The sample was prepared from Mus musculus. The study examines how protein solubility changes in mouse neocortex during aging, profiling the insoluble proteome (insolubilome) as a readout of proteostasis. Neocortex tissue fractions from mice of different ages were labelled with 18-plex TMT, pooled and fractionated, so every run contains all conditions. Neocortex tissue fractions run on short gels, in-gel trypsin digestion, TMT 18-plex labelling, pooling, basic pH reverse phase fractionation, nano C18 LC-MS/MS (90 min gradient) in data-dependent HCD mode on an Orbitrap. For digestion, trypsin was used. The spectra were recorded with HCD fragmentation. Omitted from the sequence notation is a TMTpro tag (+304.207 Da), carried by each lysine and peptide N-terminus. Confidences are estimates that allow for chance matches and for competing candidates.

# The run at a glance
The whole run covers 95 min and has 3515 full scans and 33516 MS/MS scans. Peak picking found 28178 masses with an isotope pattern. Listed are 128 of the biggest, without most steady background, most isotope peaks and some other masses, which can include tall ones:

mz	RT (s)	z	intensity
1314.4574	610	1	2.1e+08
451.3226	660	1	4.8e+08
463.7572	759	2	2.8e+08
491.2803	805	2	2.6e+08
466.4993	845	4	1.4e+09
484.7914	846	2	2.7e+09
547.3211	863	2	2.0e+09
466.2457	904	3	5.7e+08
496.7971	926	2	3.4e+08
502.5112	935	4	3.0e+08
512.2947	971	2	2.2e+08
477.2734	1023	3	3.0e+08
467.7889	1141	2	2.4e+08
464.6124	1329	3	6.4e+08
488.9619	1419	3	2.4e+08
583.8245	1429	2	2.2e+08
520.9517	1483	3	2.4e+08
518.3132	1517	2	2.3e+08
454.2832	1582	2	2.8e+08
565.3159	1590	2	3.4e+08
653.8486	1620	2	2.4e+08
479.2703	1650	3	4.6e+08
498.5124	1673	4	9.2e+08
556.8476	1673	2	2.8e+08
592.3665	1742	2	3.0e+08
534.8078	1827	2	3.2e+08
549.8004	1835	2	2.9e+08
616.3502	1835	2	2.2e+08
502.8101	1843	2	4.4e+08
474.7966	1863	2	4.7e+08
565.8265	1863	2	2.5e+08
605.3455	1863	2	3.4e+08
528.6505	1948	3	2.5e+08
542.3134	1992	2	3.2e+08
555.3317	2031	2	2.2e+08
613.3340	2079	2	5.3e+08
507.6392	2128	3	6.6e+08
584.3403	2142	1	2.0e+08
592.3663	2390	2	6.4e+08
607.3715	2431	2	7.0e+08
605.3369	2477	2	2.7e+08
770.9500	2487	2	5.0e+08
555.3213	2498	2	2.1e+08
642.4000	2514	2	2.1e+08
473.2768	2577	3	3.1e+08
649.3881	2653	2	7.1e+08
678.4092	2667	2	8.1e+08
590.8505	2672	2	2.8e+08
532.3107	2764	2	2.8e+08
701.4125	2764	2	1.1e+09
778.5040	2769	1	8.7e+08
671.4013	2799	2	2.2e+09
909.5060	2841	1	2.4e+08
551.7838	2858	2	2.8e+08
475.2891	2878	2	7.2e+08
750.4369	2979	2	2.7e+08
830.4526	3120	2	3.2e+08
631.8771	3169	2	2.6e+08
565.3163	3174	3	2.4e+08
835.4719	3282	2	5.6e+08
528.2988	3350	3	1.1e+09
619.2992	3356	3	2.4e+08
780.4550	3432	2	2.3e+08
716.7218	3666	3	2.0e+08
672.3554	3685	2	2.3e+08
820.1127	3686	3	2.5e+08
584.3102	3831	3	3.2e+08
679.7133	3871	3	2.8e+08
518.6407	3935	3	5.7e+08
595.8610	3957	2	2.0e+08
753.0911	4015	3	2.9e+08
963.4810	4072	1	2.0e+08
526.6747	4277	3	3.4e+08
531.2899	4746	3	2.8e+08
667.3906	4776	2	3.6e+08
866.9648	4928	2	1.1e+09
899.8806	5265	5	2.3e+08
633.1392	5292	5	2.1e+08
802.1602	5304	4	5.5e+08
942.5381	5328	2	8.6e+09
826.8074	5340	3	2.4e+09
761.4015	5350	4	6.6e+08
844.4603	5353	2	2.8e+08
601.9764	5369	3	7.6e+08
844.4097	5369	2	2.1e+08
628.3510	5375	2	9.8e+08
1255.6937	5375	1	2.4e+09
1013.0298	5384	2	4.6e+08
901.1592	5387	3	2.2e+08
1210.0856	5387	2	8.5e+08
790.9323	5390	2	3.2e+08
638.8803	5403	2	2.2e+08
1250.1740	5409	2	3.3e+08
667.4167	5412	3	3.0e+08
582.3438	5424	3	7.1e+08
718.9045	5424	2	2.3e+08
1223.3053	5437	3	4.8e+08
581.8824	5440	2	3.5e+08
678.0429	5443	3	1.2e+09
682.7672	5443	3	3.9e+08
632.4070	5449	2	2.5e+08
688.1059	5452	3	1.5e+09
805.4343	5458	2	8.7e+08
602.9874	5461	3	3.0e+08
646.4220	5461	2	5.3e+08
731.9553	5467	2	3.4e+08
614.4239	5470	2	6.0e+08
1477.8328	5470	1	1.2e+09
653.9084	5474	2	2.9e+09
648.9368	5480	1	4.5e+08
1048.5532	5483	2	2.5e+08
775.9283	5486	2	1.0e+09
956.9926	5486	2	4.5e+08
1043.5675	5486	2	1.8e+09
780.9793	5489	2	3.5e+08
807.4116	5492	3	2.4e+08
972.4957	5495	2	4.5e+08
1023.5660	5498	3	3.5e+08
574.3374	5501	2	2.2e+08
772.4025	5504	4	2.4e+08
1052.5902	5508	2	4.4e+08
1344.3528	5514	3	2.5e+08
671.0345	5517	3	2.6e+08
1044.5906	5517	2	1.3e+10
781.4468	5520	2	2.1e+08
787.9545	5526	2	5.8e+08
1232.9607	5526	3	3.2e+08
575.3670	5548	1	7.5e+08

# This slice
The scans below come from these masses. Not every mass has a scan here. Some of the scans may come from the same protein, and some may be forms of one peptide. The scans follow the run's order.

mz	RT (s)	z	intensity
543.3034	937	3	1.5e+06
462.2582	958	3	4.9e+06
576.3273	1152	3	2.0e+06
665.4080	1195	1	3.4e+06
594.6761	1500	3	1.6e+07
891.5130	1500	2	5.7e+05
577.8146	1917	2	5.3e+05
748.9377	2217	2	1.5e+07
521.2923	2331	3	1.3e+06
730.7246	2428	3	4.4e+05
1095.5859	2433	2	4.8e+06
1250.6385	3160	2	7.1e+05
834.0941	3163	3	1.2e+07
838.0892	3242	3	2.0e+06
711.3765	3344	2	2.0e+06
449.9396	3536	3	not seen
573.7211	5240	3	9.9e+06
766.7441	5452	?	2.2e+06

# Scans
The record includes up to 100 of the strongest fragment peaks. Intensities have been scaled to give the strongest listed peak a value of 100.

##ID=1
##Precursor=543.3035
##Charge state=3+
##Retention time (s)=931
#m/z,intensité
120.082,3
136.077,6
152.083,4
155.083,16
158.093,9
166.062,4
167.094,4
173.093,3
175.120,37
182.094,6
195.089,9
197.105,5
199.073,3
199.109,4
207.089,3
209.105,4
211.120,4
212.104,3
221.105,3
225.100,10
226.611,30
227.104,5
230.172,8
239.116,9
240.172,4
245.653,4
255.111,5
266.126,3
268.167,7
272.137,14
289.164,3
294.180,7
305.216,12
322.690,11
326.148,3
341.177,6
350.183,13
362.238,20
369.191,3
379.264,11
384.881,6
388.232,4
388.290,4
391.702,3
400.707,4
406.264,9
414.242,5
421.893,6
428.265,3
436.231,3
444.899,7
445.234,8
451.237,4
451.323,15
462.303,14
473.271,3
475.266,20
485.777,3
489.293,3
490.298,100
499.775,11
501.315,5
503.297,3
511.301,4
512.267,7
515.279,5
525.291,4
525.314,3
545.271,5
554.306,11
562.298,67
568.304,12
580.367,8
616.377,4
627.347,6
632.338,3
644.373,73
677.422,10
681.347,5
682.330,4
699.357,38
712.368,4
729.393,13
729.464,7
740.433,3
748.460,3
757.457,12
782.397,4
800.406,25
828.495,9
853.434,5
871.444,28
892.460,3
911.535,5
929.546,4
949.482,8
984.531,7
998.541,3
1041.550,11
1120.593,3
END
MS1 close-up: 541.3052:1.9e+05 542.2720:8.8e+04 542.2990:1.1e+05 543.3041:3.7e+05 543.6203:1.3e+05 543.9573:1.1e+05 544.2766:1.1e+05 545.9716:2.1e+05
Candidates, best first:
1. GQPGLATHSSVNR, 99%
Source protein: Activating molecule in BECN1-regulated autophagy protein 1 (Ambra1, A2AH22)
Peak identities: 175.120 (y(1)); 289.164 (y(2)); 388.232 (y(3)); 475.266 (y(4)); 562.298 (y(5)); 699.357 (y(6)); 350.183 (y(6)(2+)); 800.406 (y(7)); 400.707 (y(7)(2+)); 871.444 (y(8)); 984.531 (y(9)); 1041.550 (y(10)); 362.238 (b(1)); 490.298 (b(2)); 644.373 (b(4)); 757.457 (b(5)); 828.495 (b(6)); 929.546 (b(7)); 158.093 (y(1)-NH3); 272.137 (y(2)-NH3); 545.271 (y(5)-NH3); 681.347 (y(6)-H2O); 682.330 (y(6)-NH3); 341.177 (y(6)-H2O(2+)); 782.397 (y(7)-H2O); 391.702 (y(7)-H2O(2+)); 853.434 (y(8)-H2O); 1120.593 (y(11)-H2O); 473.271 (b(2)-NH3); 627.347 (b(4)-NH3); 740.433 (b(5)-NH3); 911.535 (b(7)-H2O); 525.291 (b(8)-NH3(2+)); 462.303 (a(2)); 616.377 (a(4)); 729.464 (a(5)); 155.083 (int. PG); 173.093 (int. AT); 197.105 (int. HS-CO); 207.089 (int. HS-H2O); 211.120 (int. TH-CO); 221.105 (int. TH-H2O); 225.100 (int. HS); 239.116 (int. TH); 268.167 (int. PGL); 326.148 (int. THS); 305.216 (tag ion)

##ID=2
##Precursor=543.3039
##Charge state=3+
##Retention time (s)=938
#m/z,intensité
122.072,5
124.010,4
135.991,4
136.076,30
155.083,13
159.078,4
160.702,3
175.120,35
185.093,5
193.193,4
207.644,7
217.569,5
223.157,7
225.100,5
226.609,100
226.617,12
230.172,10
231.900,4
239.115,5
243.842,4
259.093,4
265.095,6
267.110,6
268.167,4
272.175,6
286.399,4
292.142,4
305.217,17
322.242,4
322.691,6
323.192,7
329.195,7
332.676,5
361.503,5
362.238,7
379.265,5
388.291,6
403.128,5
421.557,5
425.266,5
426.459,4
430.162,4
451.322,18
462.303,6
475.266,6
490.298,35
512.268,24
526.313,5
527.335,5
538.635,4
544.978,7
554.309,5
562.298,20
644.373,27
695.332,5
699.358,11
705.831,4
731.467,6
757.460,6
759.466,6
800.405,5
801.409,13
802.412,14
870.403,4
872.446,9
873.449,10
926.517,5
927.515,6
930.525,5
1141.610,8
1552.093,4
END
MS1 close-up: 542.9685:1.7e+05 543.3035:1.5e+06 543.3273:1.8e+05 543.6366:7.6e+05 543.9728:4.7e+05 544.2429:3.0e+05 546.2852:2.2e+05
Same precursor as scan 1 and at about the same time. Shared peaks include that scan's b(2), b(4), b(5), y(1), y(4), y(5), y(6) and y(7).
Candidates, best first:
1. GQPGLATHSSVNR, 99%
Source protein: Activating molecule in BECN1-regulated autophagy protein 1 (Ambra1, A2AH22)
Peak identities: 175.120 (y(1)); 475.266 (y(4)); 562.298 (y(5)); 699.358 (y(6)); 800.405 (y(7)); 362.238 (b(1)); 490.298 (b(2)); 644.373 (b(4)); 757.460 (b(5)); 462.303 (a(2)); 268.167 (int. PGL); 305.217 (tag ion)

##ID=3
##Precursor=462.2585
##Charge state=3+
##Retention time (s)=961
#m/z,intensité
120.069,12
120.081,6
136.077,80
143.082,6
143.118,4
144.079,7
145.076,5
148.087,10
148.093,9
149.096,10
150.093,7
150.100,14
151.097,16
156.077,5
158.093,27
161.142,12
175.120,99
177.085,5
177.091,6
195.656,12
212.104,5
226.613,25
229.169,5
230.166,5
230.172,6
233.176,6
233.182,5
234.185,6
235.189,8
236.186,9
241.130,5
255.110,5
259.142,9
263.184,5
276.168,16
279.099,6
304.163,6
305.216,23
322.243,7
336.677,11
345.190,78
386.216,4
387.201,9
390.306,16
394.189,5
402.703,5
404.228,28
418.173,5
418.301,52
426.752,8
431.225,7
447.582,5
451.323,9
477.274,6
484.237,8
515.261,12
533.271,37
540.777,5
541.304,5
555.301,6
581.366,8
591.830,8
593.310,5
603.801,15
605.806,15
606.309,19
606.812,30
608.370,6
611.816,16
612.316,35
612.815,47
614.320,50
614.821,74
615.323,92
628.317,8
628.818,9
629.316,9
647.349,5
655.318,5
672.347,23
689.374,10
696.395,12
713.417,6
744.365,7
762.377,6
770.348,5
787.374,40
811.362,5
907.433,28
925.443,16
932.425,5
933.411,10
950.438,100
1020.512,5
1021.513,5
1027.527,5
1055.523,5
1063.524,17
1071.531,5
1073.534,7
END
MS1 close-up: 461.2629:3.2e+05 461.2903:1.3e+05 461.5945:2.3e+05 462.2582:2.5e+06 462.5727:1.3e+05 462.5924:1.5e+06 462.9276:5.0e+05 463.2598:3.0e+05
Candidates, best first:
1. IYDREQTR, 99%
Source protein: Ras GTPase-activating-like protein IQGAP1 (Iqgap1, Q9JKF1)
Peak identities: 175.120 (y(1)); 276.168 (y(2)); 404.228 (y(3)); 533.271 (y(4)); 689.374 (y(5)); 345.190 (y(5)(2+)); 402.703 (y(6)(2+)); 484.237 (y(7)(2+)); 418.301 (b(1)); 581.366 (b(2)); 696.395 (b(3)); 426.752 (b(4)(2+)); 555.301 (b(6)(2+)); 158.093 (y(1)-NH3); 259.142 (y(2)-NH3); 386.216 (y(3)-H2O); 387.201 (y(3)-NH3); 515.261 (y(4)-H2O); 672.347 (y(5)-NH3); 336.677 (y(5)-NH3(2+)); 787.374 (y(6)-NH3); 394.189 (y(6)-NH3(2+)); 950.438 (y(7)-NH3); 390.306 (a(1)); 279.099 (int. YD); 136.077 (Y immonium); 305.216 (tag ion)

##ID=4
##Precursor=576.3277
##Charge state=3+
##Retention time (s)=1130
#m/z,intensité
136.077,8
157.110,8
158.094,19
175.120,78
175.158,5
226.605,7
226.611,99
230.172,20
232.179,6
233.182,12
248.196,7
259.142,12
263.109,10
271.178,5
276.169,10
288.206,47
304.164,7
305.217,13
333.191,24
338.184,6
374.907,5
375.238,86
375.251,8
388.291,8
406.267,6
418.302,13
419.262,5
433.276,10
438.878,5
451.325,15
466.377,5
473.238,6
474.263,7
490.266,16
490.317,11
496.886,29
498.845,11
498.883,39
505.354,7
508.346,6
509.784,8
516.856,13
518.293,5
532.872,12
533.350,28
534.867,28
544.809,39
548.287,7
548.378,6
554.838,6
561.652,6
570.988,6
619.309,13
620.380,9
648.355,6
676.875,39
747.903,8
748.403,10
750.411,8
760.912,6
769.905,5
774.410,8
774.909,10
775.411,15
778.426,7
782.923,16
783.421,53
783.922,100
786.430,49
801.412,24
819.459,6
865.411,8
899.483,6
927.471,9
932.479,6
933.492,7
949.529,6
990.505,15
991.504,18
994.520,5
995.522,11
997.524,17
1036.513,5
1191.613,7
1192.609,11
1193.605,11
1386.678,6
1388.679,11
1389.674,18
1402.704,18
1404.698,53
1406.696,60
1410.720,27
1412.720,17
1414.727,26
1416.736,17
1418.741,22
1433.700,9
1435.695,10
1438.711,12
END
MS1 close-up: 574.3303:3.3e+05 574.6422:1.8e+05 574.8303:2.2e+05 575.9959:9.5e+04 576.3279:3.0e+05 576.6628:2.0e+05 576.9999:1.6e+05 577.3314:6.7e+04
Candidates, best first:
1. QNKEEDVTR, 99%
Source protein: Glycine receptor subunit alpha-2 (Glra2, Q7TNC8)
Peak identities: 175.120 (y(1)); 276.169 (y(2)); 375.238 (y(3)); 490.266 (y(4)); 619.309 (y(5)); 433.276 (b(1)); 490.317 (b(3)(2+)); 554.838 (b(4)(2+)); 676.875 (b(6)(2+)); 157.110 (y(1)-H2O); 158.094 (y(1)-NH3); 259.142 (y(2)-NH3); 473.238 (y(4)-NH3); 305.217 (tag ion)

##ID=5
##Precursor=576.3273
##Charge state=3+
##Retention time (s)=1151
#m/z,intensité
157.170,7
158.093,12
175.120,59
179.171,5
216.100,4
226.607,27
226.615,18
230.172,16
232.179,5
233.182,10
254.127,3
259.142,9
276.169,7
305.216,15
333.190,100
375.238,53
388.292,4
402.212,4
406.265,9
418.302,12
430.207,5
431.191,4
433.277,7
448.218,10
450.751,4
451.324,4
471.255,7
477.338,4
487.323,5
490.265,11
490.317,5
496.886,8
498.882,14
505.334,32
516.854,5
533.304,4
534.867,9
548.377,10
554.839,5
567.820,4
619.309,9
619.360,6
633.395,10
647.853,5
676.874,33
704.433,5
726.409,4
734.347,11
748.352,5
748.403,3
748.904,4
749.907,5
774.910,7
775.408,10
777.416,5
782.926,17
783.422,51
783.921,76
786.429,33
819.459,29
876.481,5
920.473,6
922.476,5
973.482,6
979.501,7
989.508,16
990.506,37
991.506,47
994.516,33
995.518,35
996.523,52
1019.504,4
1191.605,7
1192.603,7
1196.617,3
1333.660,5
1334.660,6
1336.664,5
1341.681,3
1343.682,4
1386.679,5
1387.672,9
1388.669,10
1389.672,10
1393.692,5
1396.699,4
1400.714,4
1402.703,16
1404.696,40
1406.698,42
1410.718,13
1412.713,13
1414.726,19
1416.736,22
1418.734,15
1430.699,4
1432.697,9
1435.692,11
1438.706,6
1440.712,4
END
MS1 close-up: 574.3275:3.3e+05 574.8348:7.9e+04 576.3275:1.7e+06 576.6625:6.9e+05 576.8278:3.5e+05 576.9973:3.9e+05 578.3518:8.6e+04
Same precursor as scan 4 and at about the same time. Recurring here: that scan's b(3)(2+), b(4)(2+), b(6)(2+), y(1), y(2), y(3), y(4) and y(5).
Candidates, best first:
1. QNKEEDVTR, 99%
Source protein: Glycine receptor subunit alpha-2 (Glra2, Q7TNC8)
Peak identities: 175.120 (y(1)); 276.169 (y(2)); 375.238 (y(3)); 490.265 (y(4)); 619.309 (y(5)); 748.352 (y(6)); 647.853 (y(8)(2+)); 433.277 (b(1)); 490.317 (b(3)(2+)); 554.839 (b(4)(2+)); 619.360 (b(5)(2+)); 676.874 (b(6)(2+)); 726.409 (b(7)(2+)); 158.093 (y(1)-NH3); 259.142 (y(2)-NH3); 305.216 (tag ion)

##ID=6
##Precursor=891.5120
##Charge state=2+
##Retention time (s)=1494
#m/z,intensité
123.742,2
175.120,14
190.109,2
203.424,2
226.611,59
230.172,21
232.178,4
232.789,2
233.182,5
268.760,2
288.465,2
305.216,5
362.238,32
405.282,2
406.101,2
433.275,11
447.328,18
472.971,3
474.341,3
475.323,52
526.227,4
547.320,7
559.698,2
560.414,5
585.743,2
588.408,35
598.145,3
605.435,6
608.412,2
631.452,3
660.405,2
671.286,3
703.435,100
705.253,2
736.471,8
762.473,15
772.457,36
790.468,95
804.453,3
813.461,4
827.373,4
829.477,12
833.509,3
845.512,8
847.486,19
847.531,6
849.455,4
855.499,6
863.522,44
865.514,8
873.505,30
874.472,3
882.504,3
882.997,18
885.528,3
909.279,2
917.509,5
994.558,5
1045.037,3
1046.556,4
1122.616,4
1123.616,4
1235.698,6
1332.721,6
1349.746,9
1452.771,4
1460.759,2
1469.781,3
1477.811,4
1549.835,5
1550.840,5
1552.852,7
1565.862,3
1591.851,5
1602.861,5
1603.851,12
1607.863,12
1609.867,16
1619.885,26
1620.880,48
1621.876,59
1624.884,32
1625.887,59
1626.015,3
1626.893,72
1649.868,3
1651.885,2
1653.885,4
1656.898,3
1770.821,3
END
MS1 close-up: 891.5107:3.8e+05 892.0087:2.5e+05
Candidates, best first:
1. QNLQEEKER, 90%
Source protein: FAS-associated factor 2 (Faf2, Q3TDN2)
Peak identities: 175.120 (y(1)); 736.471 (y(3)); 865.514 (y(4)); 994.558 (y(5)); 1122.616 (y(6)); 1235.698 (y(7)); 1349.746 (y(8)); 433.275 (b(1)); 547.320 (b(2)); 660.405 (b(3)); 917.509 (b(5)); 1046.556 (b(6)); 804.453 (b(8)(2+)); 1332.721 (y(8)-NH3); 405.282 (a(1)); 882.504 (p-H2O(2+)); 882.997 (p-NH3(2+)); 305.216 (tag ion); 1123.616 (y(6) iso1)

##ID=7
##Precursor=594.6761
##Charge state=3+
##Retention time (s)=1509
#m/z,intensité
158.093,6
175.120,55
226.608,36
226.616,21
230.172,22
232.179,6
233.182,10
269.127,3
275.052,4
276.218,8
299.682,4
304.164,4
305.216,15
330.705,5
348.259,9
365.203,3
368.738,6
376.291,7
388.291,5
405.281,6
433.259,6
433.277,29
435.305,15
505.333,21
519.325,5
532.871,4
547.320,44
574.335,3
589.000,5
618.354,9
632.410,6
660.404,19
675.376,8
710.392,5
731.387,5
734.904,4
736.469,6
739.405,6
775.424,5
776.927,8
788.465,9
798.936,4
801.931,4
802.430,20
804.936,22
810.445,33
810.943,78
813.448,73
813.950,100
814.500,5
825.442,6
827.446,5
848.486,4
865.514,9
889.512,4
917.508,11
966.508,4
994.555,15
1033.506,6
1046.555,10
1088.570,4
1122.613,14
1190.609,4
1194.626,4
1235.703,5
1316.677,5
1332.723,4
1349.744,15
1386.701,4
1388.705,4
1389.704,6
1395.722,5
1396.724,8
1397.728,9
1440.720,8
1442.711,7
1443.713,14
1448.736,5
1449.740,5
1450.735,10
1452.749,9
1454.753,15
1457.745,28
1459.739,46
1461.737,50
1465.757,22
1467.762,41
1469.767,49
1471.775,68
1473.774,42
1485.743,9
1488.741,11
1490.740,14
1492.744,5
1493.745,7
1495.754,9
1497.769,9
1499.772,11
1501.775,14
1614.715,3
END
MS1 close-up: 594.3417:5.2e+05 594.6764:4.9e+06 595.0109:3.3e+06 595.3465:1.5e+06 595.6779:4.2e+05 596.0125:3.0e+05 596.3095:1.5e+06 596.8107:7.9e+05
Same neutral mass as scan 6, at another charge and at about the same time. Recurring here: scan 6's b(6), y(1), y(3), y(4), y(5), y(6), y(7) and y(8).
Candidates, best first:
1. QNLQEEKER, 99%
Source protein: FAS-associated factor 2 (Faf2, Q3TDN2)
Peak identities: 175.120 (y(1)); 304.164 (y(2)); 736.469 (y(3)); 368.738 (y(3)(2+)); 865.514 (y(4)); 433.259 (y(4)(2+)); 994.555 (y(5)); 1122.613 (y(6)); 1235.703 (y(7)); 618.354 (y(7)(2+)); 1349.744 (y(8)); 675.376 (y(8)(2+)); 433.277 (b(1)); 547.320 (b(2)); 660.404 (b(3)); 788.465 (b(4)); 917.508 (b(5)); 1046.555 (b(6)); 158.093 (y(1)-NH3); 848.486 (y(4)-NH3); 1332.723 (y(8)-NH3); 405.281 (a(1)); 519.325 (a(2)); 632.410 (a(3)); 889.512 (a(5)); 589.000 (p-NH3(3+)); 305.216 (tag ion)

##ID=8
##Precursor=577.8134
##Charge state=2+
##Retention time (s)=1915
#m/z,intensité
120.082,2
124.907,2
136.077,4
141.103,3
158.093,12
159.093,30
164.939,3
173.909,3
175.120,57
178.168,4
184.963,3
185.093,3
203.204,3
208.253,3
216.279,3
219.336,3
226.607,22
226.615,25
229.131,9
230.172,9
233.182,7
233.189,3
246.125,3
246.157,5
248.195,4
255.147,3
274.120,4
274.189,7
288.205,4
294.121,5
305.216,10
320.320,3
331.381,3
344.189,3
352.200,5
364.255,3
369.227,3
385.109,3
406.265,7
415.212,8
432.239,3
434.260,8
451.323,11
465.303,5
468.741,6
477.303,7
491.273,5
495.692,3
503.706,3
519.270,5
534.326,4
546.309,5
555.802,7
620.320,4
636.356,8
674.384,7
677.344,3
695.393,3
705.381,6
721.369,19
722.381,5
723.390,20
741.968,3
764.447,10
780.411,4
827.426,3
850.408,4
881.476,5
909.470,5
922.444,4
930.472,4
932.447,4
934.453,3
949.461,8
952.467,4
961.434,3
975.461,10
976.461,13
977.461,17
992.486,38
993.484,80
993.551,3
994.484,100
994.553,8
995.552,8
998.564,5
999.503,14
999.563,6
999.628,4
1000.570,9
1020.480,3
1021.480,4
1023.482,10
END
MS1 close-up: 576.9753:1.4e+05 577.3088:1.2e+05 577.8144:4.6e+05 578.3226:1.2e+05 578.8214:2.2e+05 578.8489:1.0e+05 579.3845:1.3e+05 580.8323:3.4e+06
Candidates, best first:
1. ETTSWAR, 99%
Source protein: Apical junction component 1 homolog (Ajm1, A2AJA9)
Peak identities: 175.120 (y(1)); 246.157 (y(2)); 432.239 (y(3)); 519.270 (y(4)); 620.320 (y(5)); 721.369 (y(6)); 434.260 (b(1)); 636.356 (b(3)); 723.390 (b(4)); 909.470 (b(5)); 158.093 (y(1)-NH3); 229.131 (y(2)-NH3); 415.212 (y(3)-NH3); 705.381 (b(4)-H2O); 406.265 (a(1)); 695.393 (a(4)); 881.476 (a(5)); 159.093 (W immonium); 305.216 (tag ion)

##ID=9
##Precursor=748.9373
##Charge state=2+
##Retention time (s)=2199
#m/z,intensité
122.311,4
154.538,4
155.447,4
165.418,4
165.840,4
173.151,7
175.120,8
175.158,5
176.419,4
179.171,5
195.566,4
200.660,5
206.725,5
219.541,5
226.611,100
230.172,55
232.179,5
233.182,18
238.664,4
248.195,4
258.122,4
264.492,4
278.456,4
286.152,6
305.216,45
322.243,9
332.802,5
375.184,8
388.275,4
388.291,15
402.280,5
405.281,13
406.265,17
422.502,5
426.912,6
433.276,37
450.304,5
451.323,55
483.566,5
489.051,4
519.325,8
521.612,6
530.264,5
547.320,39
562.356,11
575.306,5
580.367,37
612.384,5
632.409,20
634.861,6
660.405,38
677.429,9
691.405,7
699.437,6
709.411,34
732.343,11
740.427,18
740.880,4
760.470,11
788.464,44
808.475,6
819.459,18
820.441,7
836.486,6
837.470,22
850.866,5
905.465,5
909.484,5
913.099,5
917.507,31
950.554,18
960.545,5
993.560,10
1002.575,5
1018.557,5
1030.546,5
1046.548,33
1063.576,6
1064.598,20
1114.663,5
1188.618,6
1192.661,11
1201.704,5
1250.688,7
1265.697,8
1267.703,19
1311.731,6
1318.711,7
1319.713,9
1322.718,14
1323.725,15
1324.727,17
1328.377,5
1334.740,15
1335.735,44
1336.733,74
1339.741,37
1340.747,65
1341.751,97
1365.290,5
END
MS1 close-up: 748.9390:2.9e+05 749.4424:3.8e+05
Relative to scan 7, the neutral mass is about 285.15 Da lighter. Recurring here: scan 7's b(1), b(2), b(3), b(4), b(5) and b(6). Shifted by that mass: that scan's y(3) to 451.323 (y(1) here), y(4) to 580.367 (y(2) here), y(5) to 709.411 (y(3) here), y(6) to 837.470 (y(4) here), y(7) to 950.554 (y(5) here).
Candidates, best first:
1. QNLQEEK, 99%
Source protein: FAS-associated factor 2 (Faf2, Q3TDN2)
Peak identities: 451.323 (y(1)); 580.367 (y(2)); 709.411 (y(3)); 837.470 (y(4)); 950.554 (y(5)); 1064.598 (y(6)); 433.276 (b(1)); 547.320 (b(2)); 660.405 (b(3)); 788.464 (b(4)); 917.507 (b(5)); 1046.548 (b(6)); 562.356 (y(2)-H2O); 691.405 (y(3)-H2O); 819.459 (y(4)-H2O); 820.441 (y(4)-NH3); 405.281 (a(1)); 519.325 (a(2)); 632.409 (a(3)); 760.470 (a(4)); 1018.557 (a(6)); 740.427 (p-NH3(2+)); 305.216 (tag ion)

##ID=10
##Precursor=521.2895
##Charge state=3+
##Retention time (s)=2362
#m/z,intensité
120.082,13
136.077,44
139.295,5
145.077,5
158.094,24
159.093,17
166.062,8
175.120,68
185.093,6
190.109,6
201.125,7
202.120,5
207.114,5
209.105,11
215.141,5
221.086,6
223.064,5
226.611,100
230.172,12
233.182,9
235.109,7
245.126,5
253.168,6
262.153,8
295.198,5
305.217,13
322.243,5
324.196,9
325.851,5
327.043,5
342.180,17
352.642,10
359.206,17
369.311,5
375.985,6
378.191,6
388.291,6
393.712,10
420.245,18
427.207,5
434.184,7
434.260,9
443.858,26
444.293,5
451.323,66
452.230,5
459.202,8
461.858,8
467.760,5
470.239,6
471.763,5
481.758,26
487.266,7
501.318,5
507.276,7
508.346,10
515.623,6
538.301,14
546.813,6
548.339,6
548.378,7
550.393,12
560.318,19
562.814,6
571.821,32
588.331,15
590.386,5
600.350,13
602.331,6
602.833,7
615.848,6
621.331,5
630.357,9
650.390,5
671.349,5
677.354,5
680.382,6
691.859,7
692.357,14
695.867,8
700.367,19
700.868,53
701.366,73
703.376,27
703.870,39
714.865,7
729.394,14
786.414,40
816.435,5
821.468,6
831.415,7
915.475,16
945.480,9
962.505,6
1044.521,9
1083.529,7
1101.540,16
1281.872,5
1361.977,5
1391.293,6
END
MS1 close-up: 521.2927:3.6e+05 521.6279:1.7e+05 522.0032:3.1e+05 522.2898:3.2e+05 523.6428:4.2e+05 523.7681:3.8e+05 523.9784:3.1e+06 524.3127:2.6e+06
Candidates, best first:
1. RGEWEIQPSR, 99%
Source protein: Casein kinase I isoform gamma-1 (Csnk1g1, Q8BTH8)
Peak identities: 175.120 (y(1)); 262.153 (y(2)); 359.206 (y(3)); 487.266 (y(4)); 600.350 (y(5)); 729.394 (y(6)); 915.475 (y(7)); 1044.521 (y(8)); 1101.540 (y(9)); 324.196 (b(3)(2+)); 962.505 (b(5)); 481.758 (b(5)(2+)); 538.301 (b(6)(2+)); 602.331 (b(7)(2+)); 158.094 (y(1)-NH3); 245.126 (y(2)-NH3); 342.180 (y(3)-NH3); 470.239 (y(4)-NH3); 1083.529 (y(9)-H2O); 501.318 (b(2)-NH3); 630.357 (b(3)-NH3); 816.435 (b(4)-NH3); 945.480 (b(5)-NH3); 159.093 (W immonium); 305.217 (tag ion); 602.833 (b(7)(2+) iso1)

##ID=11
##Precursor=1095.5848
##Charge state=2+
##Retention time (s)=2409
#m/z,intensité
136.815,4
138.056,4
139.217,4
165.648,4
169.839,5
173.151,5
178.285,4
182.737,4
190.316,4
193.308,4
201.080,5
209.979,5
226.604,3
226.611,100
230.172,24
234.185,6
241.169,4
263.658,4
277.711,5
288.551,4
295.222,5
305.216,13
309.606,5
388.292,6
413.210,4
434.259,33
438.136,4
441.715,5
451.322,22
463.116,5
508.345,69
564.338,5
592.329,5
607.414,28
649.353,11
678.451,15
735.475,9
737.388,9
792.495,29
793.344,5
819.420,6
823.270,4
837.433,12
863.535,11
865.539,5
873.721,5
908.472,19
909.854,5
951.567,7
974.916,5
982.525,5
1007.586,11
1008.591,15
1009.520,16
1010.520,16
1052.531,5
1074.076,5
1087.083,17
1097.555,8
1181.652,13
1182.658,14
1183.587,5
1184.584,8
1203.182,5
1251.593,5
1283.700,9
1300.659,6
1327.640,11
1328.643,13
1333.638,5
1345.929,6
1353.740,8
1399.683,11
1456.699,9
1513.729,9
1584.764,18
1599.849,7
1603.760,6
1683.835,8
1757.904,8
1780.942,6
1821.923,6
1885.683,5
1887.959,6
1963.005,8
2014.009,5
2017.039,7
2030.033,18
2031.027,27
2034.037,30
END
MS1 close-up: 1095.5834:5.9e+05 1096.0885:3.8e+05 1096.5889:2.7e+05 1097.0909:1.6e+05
Candidates, best first:
1. EGTGSTATSSGSAGGAVGK, 99%
Source protein: Eukaryotic translation initiation factor 3 subunit H (Eif3h, Q91WK2)
Peak identities: 451.322 (y(1)); 508.345 (y(2)); 607.414 (y(3)); 678.451 (y(4)); 735.475 (y(5)); 792.495 (y(6)); 863.535 (y(7)); 1007.586 (y(9)); 1181.652 (y(11)); 1353.740 (y(13)); 434.259 (b(1)); 592.329 (b(3)); 649.353 (b(4)); 837.433 (b(6)); 908.472 (b(7)); 1009.520 (b(8)); 1183.587 (b(10)); 1327.640 (b(12)); 819.420 (b(6)-H2O); 564.338 (a(3)); 1087.083 (p-NH3(2+)); 305.216 (tag ion); 1010.520 (b(8) iso1); 1182.658 (y(11) iso1); 1184.584 (b(10) iso1); 1328.643 (b(12) iso1)

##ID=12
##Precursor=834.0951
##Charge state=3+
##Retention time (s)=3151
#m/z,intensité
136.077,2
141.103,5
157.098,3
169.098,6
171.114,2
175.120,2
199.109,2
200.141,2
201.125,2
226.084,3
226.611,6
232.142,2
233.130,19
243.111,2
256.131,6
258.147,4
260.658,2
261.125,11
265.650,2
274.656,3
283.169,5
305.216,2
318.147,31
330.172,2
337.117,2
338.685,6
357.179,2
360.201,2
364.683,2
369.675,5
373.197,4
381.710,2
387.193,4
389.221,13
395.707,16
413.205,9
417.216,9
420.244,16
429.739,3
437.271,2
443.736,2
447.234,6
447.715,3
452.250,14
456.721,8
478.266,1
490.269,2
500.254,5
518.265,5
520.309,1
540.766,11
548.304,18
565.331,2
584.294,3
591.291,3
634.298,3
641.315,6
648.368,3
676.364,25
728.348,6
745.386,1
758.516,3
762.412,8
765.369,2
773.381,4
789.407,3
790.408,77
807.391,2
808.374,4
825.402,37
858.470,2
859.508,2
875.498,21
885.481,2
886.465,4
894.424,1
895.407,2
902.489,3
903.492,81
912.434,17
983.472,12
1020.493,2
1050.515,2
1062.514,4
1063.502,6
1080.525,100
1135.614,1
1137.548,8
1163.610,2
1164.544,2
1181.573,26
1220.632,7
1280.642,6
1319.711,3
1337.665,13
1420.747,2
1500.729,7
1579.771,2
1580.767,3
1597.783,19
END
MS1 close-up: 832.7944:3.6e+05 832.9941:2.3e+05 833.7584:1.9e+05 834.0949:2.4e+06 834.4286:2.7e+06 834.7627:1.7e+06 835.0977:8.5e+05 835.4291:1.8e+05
Candidates, best first:
1. DQQNLPYGVTPASPSGHSQGR, 99%
Source protein: Serine/threonine-protein kinase MARK2 (Mark2, Q05512)
Peak identities: 175.120 (y(1)); 232.142 (y(2)); 360.201 (y(3)); 447.234 (y(4)); 584.294 (y(5)); 641.315 (y(6)); 728.348 (y(7)); 825.402 (y(8)); 413.205 (y(8)(2+)); 912.434 (y(9)); 456.721 (y(9)(2+)); 983.472 (y(10)); 1080.525 (y(11)); 540.766 (y(11)(2+)); 1181.573 (y(12)); 591.291 (y(12)(2+)); 1280.642 (y(13)); 1337.665 (y(14)); 1500.729 (y(15)); 1597.783 (y(16)); 420.244 (b(1)); 548.304 (b(2)); 676.364 (b(3)); 790.408 (b(4)); 903.492 (b(5)); 1163.610 (b(7)); 1220.632 (b(8)); 1319.711 (b(9)); 1420.747 (b(10)); 807.391 (y(8)-H2O); 808.374 (y(8)-NH3); 894.424 (y(9)-H2O); 895.407 (y(9)-NH3); 447.715 (y(9)-H2O(2+)); 1062.514 (y(11)-H2O); 1063.502 (y(11)-NH3); 1164.544 (y(12)-NH3); 1579.771 (y(16)-H2O); 1580.767 (y(16)-NH3); 773.381 (b(4)-NH3); 885.481 (b(5)-H2O); 886.465 (b(5)-NH3); 520.309 (a(2)); 648.368 (a(3)); 762.412 (a(4)); 875.498 (a(5)); 1135.614 (a(7)); 141.103 (int. PA-CO); 157.098 (int. GV); 169.098 (int. PA); 171.114 (int. TP-CO); 199.109 (int. TP); 201.125 (int. VT); 233.130 (int. PY-CO); 243.111 (int. QN); 256.131 (int. PAS); 258.147 (int. GVT); 261.125 (int. PY); 318.147 (int. PYG); 357.179 (int. TPAS); 417.216 (int. PYGV); 518.265 (int. PYGVT); 136.077 (Y immonium); 305.216 (tag ion)

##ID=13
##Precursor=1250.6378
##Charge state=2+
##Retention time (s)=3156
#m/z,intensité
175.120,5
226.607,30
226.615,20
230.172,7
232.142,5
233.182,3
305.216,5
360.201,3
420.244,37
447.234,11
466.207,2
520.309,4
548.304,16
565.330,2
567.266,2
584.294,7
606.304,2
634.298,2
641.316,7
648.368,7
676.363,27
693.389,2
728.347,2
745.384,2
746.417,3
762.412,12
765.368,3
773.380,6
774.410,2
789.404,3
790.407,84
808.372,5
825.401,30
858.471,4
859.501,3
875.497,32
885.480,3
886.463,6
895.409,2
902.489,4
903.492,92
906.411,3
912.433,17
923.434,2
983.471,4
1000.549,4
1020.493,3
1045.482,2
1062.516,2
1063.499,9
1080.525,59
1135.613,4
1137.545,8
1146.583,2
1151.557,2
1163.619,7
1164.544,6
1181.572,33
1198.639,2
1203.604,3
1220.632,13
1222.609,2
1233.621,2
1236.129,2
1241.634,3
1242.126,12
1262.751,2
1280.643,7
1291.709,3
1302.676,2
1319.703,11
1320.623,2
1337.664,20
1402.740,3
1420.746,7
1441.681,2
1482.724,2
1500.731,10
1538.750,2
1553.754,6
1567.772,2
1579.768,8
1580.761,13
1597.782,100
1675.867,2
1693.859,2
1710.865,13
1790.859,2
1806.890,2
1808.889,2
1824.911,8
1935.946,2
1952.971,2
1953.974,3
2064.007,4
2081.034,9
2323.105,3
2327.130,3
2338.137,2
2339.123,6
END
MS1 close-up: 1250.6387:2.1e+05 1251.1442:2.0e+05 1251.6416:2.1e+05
The same neutral mass as scan 12, at another charge and at about the same time. Shared peaks include that scan's y(9), y(10), y(11), y(12), y(13), y(14), y(15) and y(16).
Candidates, best first:
1. DQQNLPYGVTPASPSGHSQGR, 99%
Source protein: Serine/threonine-protein kinase MARK2 (Mark2, Q05512)
Peak identities: 175.120 (y(1)); 232.142 (y(2)); 360.201 (y(3)); 447.234 (y(4)); 584.294 (y(5)); 641.316 (y(6)); 728.347 (y(7)); 825.401 (y(8)); 912.433 (y(9)); 983.471 (y(10)); 1080.525 (y(11)); 1181.572 (y(12)); 1280.643 (y(13)); 1337.664 (y(14)); 1500.731 (y(15)); 1597.782 (y(16)); 1710.865 (y(17)); 1824.911 (y(18)); 1952.971 (y(19)); 2081.034 (y(20)); 420.244 (b(1)); 548.304 (b(2)); 676.363 (b(3)); 790.407 (b(4)); 903.492 (b(5)); 1000.549 (b(6)); 1163.619 (b(7)); 1220.632 (b(8)); 1319.703 (b(9)); 1420.746 (b(10)); 1675.867 (b(13)); 567.266 (y(5)-NH3); 808.372 (y(8)-NH3); 895.409 (y(9)-NH3); 1062.516 (y(11)-H2O); 1063.499 (y(11)-NH3); 1164.544 (y(12)-NH3); 1482.724 (y(15)-H2O); 1579.768 (y(16)-H2O); 1580.761 (y(16)-NH3); 1806.890 (y(18)-H2O); 1935.946 (y(19)-NH3); 2064.007 (y(20)-NH3); 773.380 (b(4)-NH3); 885.480 (b(5)-H2O); 886.463 (b(5)-NH3); 1146.583 (b(7)-NH3); 1203.604 (b(8)-NH3); 1302.676 (b(9)-NH3); 1402.740 (b(10)-H2O); 520.309 (a(2)); 648.368 (a(3)); 762.412 (a(4)); 875.497 (a(5)); 1135.613 (a(7)); 1291.709 (a(9)); 1241.634 (p-H2O(2+)); 1242.126 (p-NH3(2+)); 466.207 (int. PSGHS); 305.216 (tag ion); 1953.974 (y(19) iso1)

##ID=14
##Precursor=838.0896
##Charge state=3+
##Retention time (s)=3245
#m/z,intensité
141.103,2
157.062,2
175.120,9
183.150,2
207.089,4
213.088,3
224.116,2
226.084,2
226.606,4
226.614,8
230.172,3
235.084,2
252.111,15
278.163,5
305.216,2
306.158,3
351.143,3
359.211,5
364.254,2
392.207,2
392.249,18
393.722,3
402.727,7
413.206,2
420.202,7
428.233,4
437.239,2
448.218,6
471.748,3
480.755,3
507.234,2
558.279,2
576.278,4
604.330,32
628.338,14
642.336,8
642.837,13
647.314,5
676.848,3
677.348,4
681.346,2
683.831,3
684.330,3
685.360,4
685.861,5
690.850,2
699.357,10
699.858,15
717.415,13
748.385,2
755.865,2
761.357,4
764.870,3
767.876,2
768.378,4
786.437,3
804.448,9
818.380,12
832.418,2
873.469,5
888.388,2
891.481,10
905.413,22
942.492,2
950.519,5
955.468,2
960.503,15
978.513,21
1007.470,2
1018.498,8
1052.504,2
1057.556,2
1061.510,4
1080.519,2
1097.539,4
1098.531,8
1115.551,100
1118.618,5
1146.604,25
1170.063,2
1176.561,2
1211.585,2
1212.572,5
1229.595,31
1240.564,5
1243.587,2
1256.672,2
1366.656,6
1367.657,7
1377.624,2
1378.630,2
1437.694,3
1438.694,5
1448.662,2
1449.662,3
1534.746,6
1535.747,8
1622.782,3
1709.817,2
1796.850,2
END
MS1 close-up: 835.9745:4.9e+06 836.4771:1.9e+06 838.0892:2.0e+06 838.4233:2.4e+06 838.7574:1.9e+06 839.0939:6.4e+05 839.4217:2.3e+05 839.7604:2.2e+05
Candidates, best first:
1. SPDLSSSPAHNPLSGNAQGSER, 99%
Source protein: Mitogen-activated protein kinase kinase kinase 13 (Map3k13, Q1HKZ5)
Peak identities: 175.120 (y(1)); 448.218 (y(4)); 576.278 (y(5)); 647.314 (y(6)); 761.357 (y(7)); 818.380 (y(8)); 905.413 (y(9)); 1018.498 (y(10)); 1115.551 (y(11)); 558.279 (y(11)(2+)); 1229.595 (y(12)); 1366.656 (y(13)); 683.831 (y(13)(2+)); 1437.694 (y(14)); 1534.746 (y(15)); 767.876 (y(15)(2+)); 392.249 (b(1)); 604.330 (b(3)); 717.415 (b(4)); 804.448 (b(5)); 891.481 (b(6)); 978.513 (b(7)); 1146.604 (b(9)); 642.336 (b(10)(2+)); 699.357 (b(11)(2+)); 888.388 (y(9)-NH3); 1097.539 (y(11)-H2O); 1098.531 (y(11)-NH3); 1211.585 (y(12)-H2O); 1212.572 (y(12)-NH3); 1052.504 (y(21)-NH3(2+)); 786.437 (b(5)-H2O); 873.469 (b(6)-H2O); 960.503 (b(7)-H2O); 1057.556 (b(8)-H2O); 690.850 (b(11)-NH3(2+)); 364.254 (a(1)); 950.519 (a(7)); 832.418 (p-NH3(3+)); 213.088 (int. PD); 224.116 (int. HN-CO); 252.111 (int. HN); 306.158 (int. PAH); 413.206 (int. PDLS); 420.202 (int. PAHN); 305.216 (tag ion); 642.837 (b(10)(2+) iso1); 684.330 (y(13)(2+) iso1); 699.858 (b(11)(2+) iso1); 1367.657 (y(13) iso1); 1438.694 (y(14) iso1); 1535.747 (y(15) iso1)

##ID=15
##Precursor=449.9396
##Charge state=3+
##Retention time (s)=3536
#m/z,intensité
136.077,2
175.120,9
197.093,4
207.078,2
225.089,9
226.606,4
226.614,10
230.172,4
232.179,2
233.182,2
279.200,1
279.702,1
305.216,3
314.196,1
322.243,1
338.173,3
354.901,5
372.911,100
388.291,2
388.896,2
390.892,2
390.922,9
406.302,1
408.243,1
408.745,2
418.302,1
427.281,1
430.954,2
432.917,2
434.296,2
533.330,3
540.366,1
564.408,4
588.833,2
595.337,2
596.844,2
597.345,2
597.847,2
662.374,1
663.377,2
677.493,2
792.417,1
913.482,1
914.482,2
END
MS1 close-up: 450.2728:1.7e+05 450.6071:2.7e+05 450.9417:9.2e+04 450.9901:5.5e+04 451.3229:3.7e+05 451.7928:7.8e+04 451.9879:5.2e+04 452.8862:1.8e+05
Candidates, best first:
1. LDEELIRR, 90%
Source protein: Mitogen-activated protein kinase kinase kinase 13 (Map3k13, Q1HKZ5)
Peak identities: 175.120 (y(1)); 279.200 (y(4)(2+)); 408.243 (y(6)(2+)); 418.302 (b(1)); 533.330 (b(2)); 662.374 (b(3)); 314.196 (y(2)-NH3); 427.281 (y(3)-NH3); 540.366 (y(4)-NH3); 913.482 (y(7)-NH3); 305.216 (tag ion)

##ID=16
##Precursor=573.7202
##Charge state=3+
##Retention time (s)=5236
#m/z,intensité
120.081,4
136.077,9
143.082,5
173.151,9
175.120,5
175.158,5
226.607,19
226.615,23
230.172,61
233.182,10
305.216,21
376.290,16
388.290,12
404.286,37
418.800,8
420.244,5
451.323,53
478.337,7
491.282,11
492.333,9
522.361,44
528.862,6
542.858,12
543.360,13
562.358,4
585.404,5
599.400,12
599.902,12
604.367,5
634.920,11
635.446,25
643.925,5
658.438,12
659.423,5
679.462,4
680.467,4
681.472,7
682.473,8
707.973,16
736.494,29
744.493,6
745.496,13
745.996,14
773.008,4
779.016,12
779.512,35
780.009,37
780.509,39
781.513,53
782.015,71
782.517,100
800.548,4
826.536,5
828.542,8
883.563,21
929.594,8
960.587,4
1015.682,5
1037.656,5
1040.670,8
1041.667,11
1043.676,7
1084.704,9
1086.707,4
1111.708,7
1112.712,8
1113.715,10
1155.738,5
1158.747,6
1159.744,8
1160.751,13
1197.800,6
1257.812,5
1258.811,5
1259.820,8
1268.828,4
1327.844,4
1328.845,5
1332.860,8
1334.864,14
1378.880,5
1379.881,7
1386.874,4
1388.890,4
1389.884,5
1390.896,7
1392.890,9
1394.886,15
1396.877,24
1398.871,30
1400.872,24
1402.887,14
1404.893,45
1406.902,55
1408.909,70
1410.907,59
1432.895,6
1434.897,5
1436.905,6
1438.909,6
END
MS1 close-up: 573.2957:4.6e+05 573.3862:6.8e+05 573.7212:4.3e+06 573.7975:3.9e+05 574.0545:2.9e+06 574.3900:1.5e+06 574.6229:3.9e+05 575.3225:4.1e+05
Candidates, best first:
1. VKFTLAK, 99%
Source protein: Small ribosomal subunit protein uS4 (Rps9, Q6ZWN5)
Peak identities: 451.323 (y(1)); 522.361 (y(2)); 635.446 (y(3)); 736.494 (y(4)); 883.563 (y(5)); 658.438 (y(6)(2+)); 404.286 (b(1)); 418.800 (b(2)(2+)); 492.333 (b(3)(2+)); 1084.704 (b(4)); 542.858 (b(4)(2+)); 1197.800 (b(5)); 599.400 (b(5)(2+)); 1268.828 (b(6)); 634.920 (b(6)(2+)); 376.290 (a(1)); 120.081 (F immonium); 305.216 (tag ion); 543.360 (b(4)(2+) iso1); 599.902 (b(5)(2+) iso1)

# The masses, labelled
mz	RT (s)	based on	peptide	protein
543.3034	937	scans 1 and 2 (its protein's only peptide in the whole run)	GQPGLATHSSVNR	Ambra1 (rests on one peptide)
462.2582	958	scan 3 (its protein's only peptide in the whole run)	IYDREQTR	Iqgap1 (rests on one peptide)
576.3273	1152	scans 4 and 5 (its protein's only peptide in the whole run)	QNKEEDVTR	Glra2 (rests on one peptide)
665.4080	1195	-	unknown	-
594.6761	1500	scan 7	QNLQEEKER	Faf2
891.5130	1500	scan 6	QNLQEEKER	Faf2
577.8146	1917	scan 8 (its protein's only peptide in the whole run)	ETTSWAR	Ajm1 (rests on one peptide)
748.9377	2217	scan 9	QNLQEEK	Faf2
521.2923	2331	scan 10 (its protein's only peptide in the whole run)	RGEWEIQPSR	Csnk1g1 (rests on one peptide)
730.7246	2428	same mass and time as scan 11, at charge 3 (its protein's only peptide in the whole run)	EGTGSTATSSGSAGGAVGK	Eif3h (rests on one peptide)
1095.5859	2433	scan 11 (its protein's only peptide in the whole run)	EGTGSTATSSGSAGGAVGK	Eif3h (rests on one peptide)
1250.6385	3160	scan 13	DQQNLPYGVTPASPSGHSQGR	Mark2
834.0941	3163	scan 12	DQQNLPYGVTPASPSGHSQGR	Mark2
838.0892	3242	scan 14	SPDLSSSPAHNPLSGNAQGSER	Map3k13
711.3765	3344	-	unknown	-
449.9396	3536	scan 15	LDEELIRR	Map3k13
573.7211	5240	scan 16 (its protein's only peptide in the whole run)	VKFTLAK	Rps9 (rests on one peptide)
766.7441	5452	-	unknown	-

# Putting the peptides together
- Scans 6, 7 and 9: 2 peptides of FAS-associated factor 2 (Faf2, Q3TDN2). These scans cover residues 337-345 of its 445 residues.
- Scans 14 and 15: 2 peptides of Mitogen-activated protein kinase kinase kinase 13 (Map3k13, Q1HKZ5). These scans cover residues 449-456 and 752-773 of its 959 residues.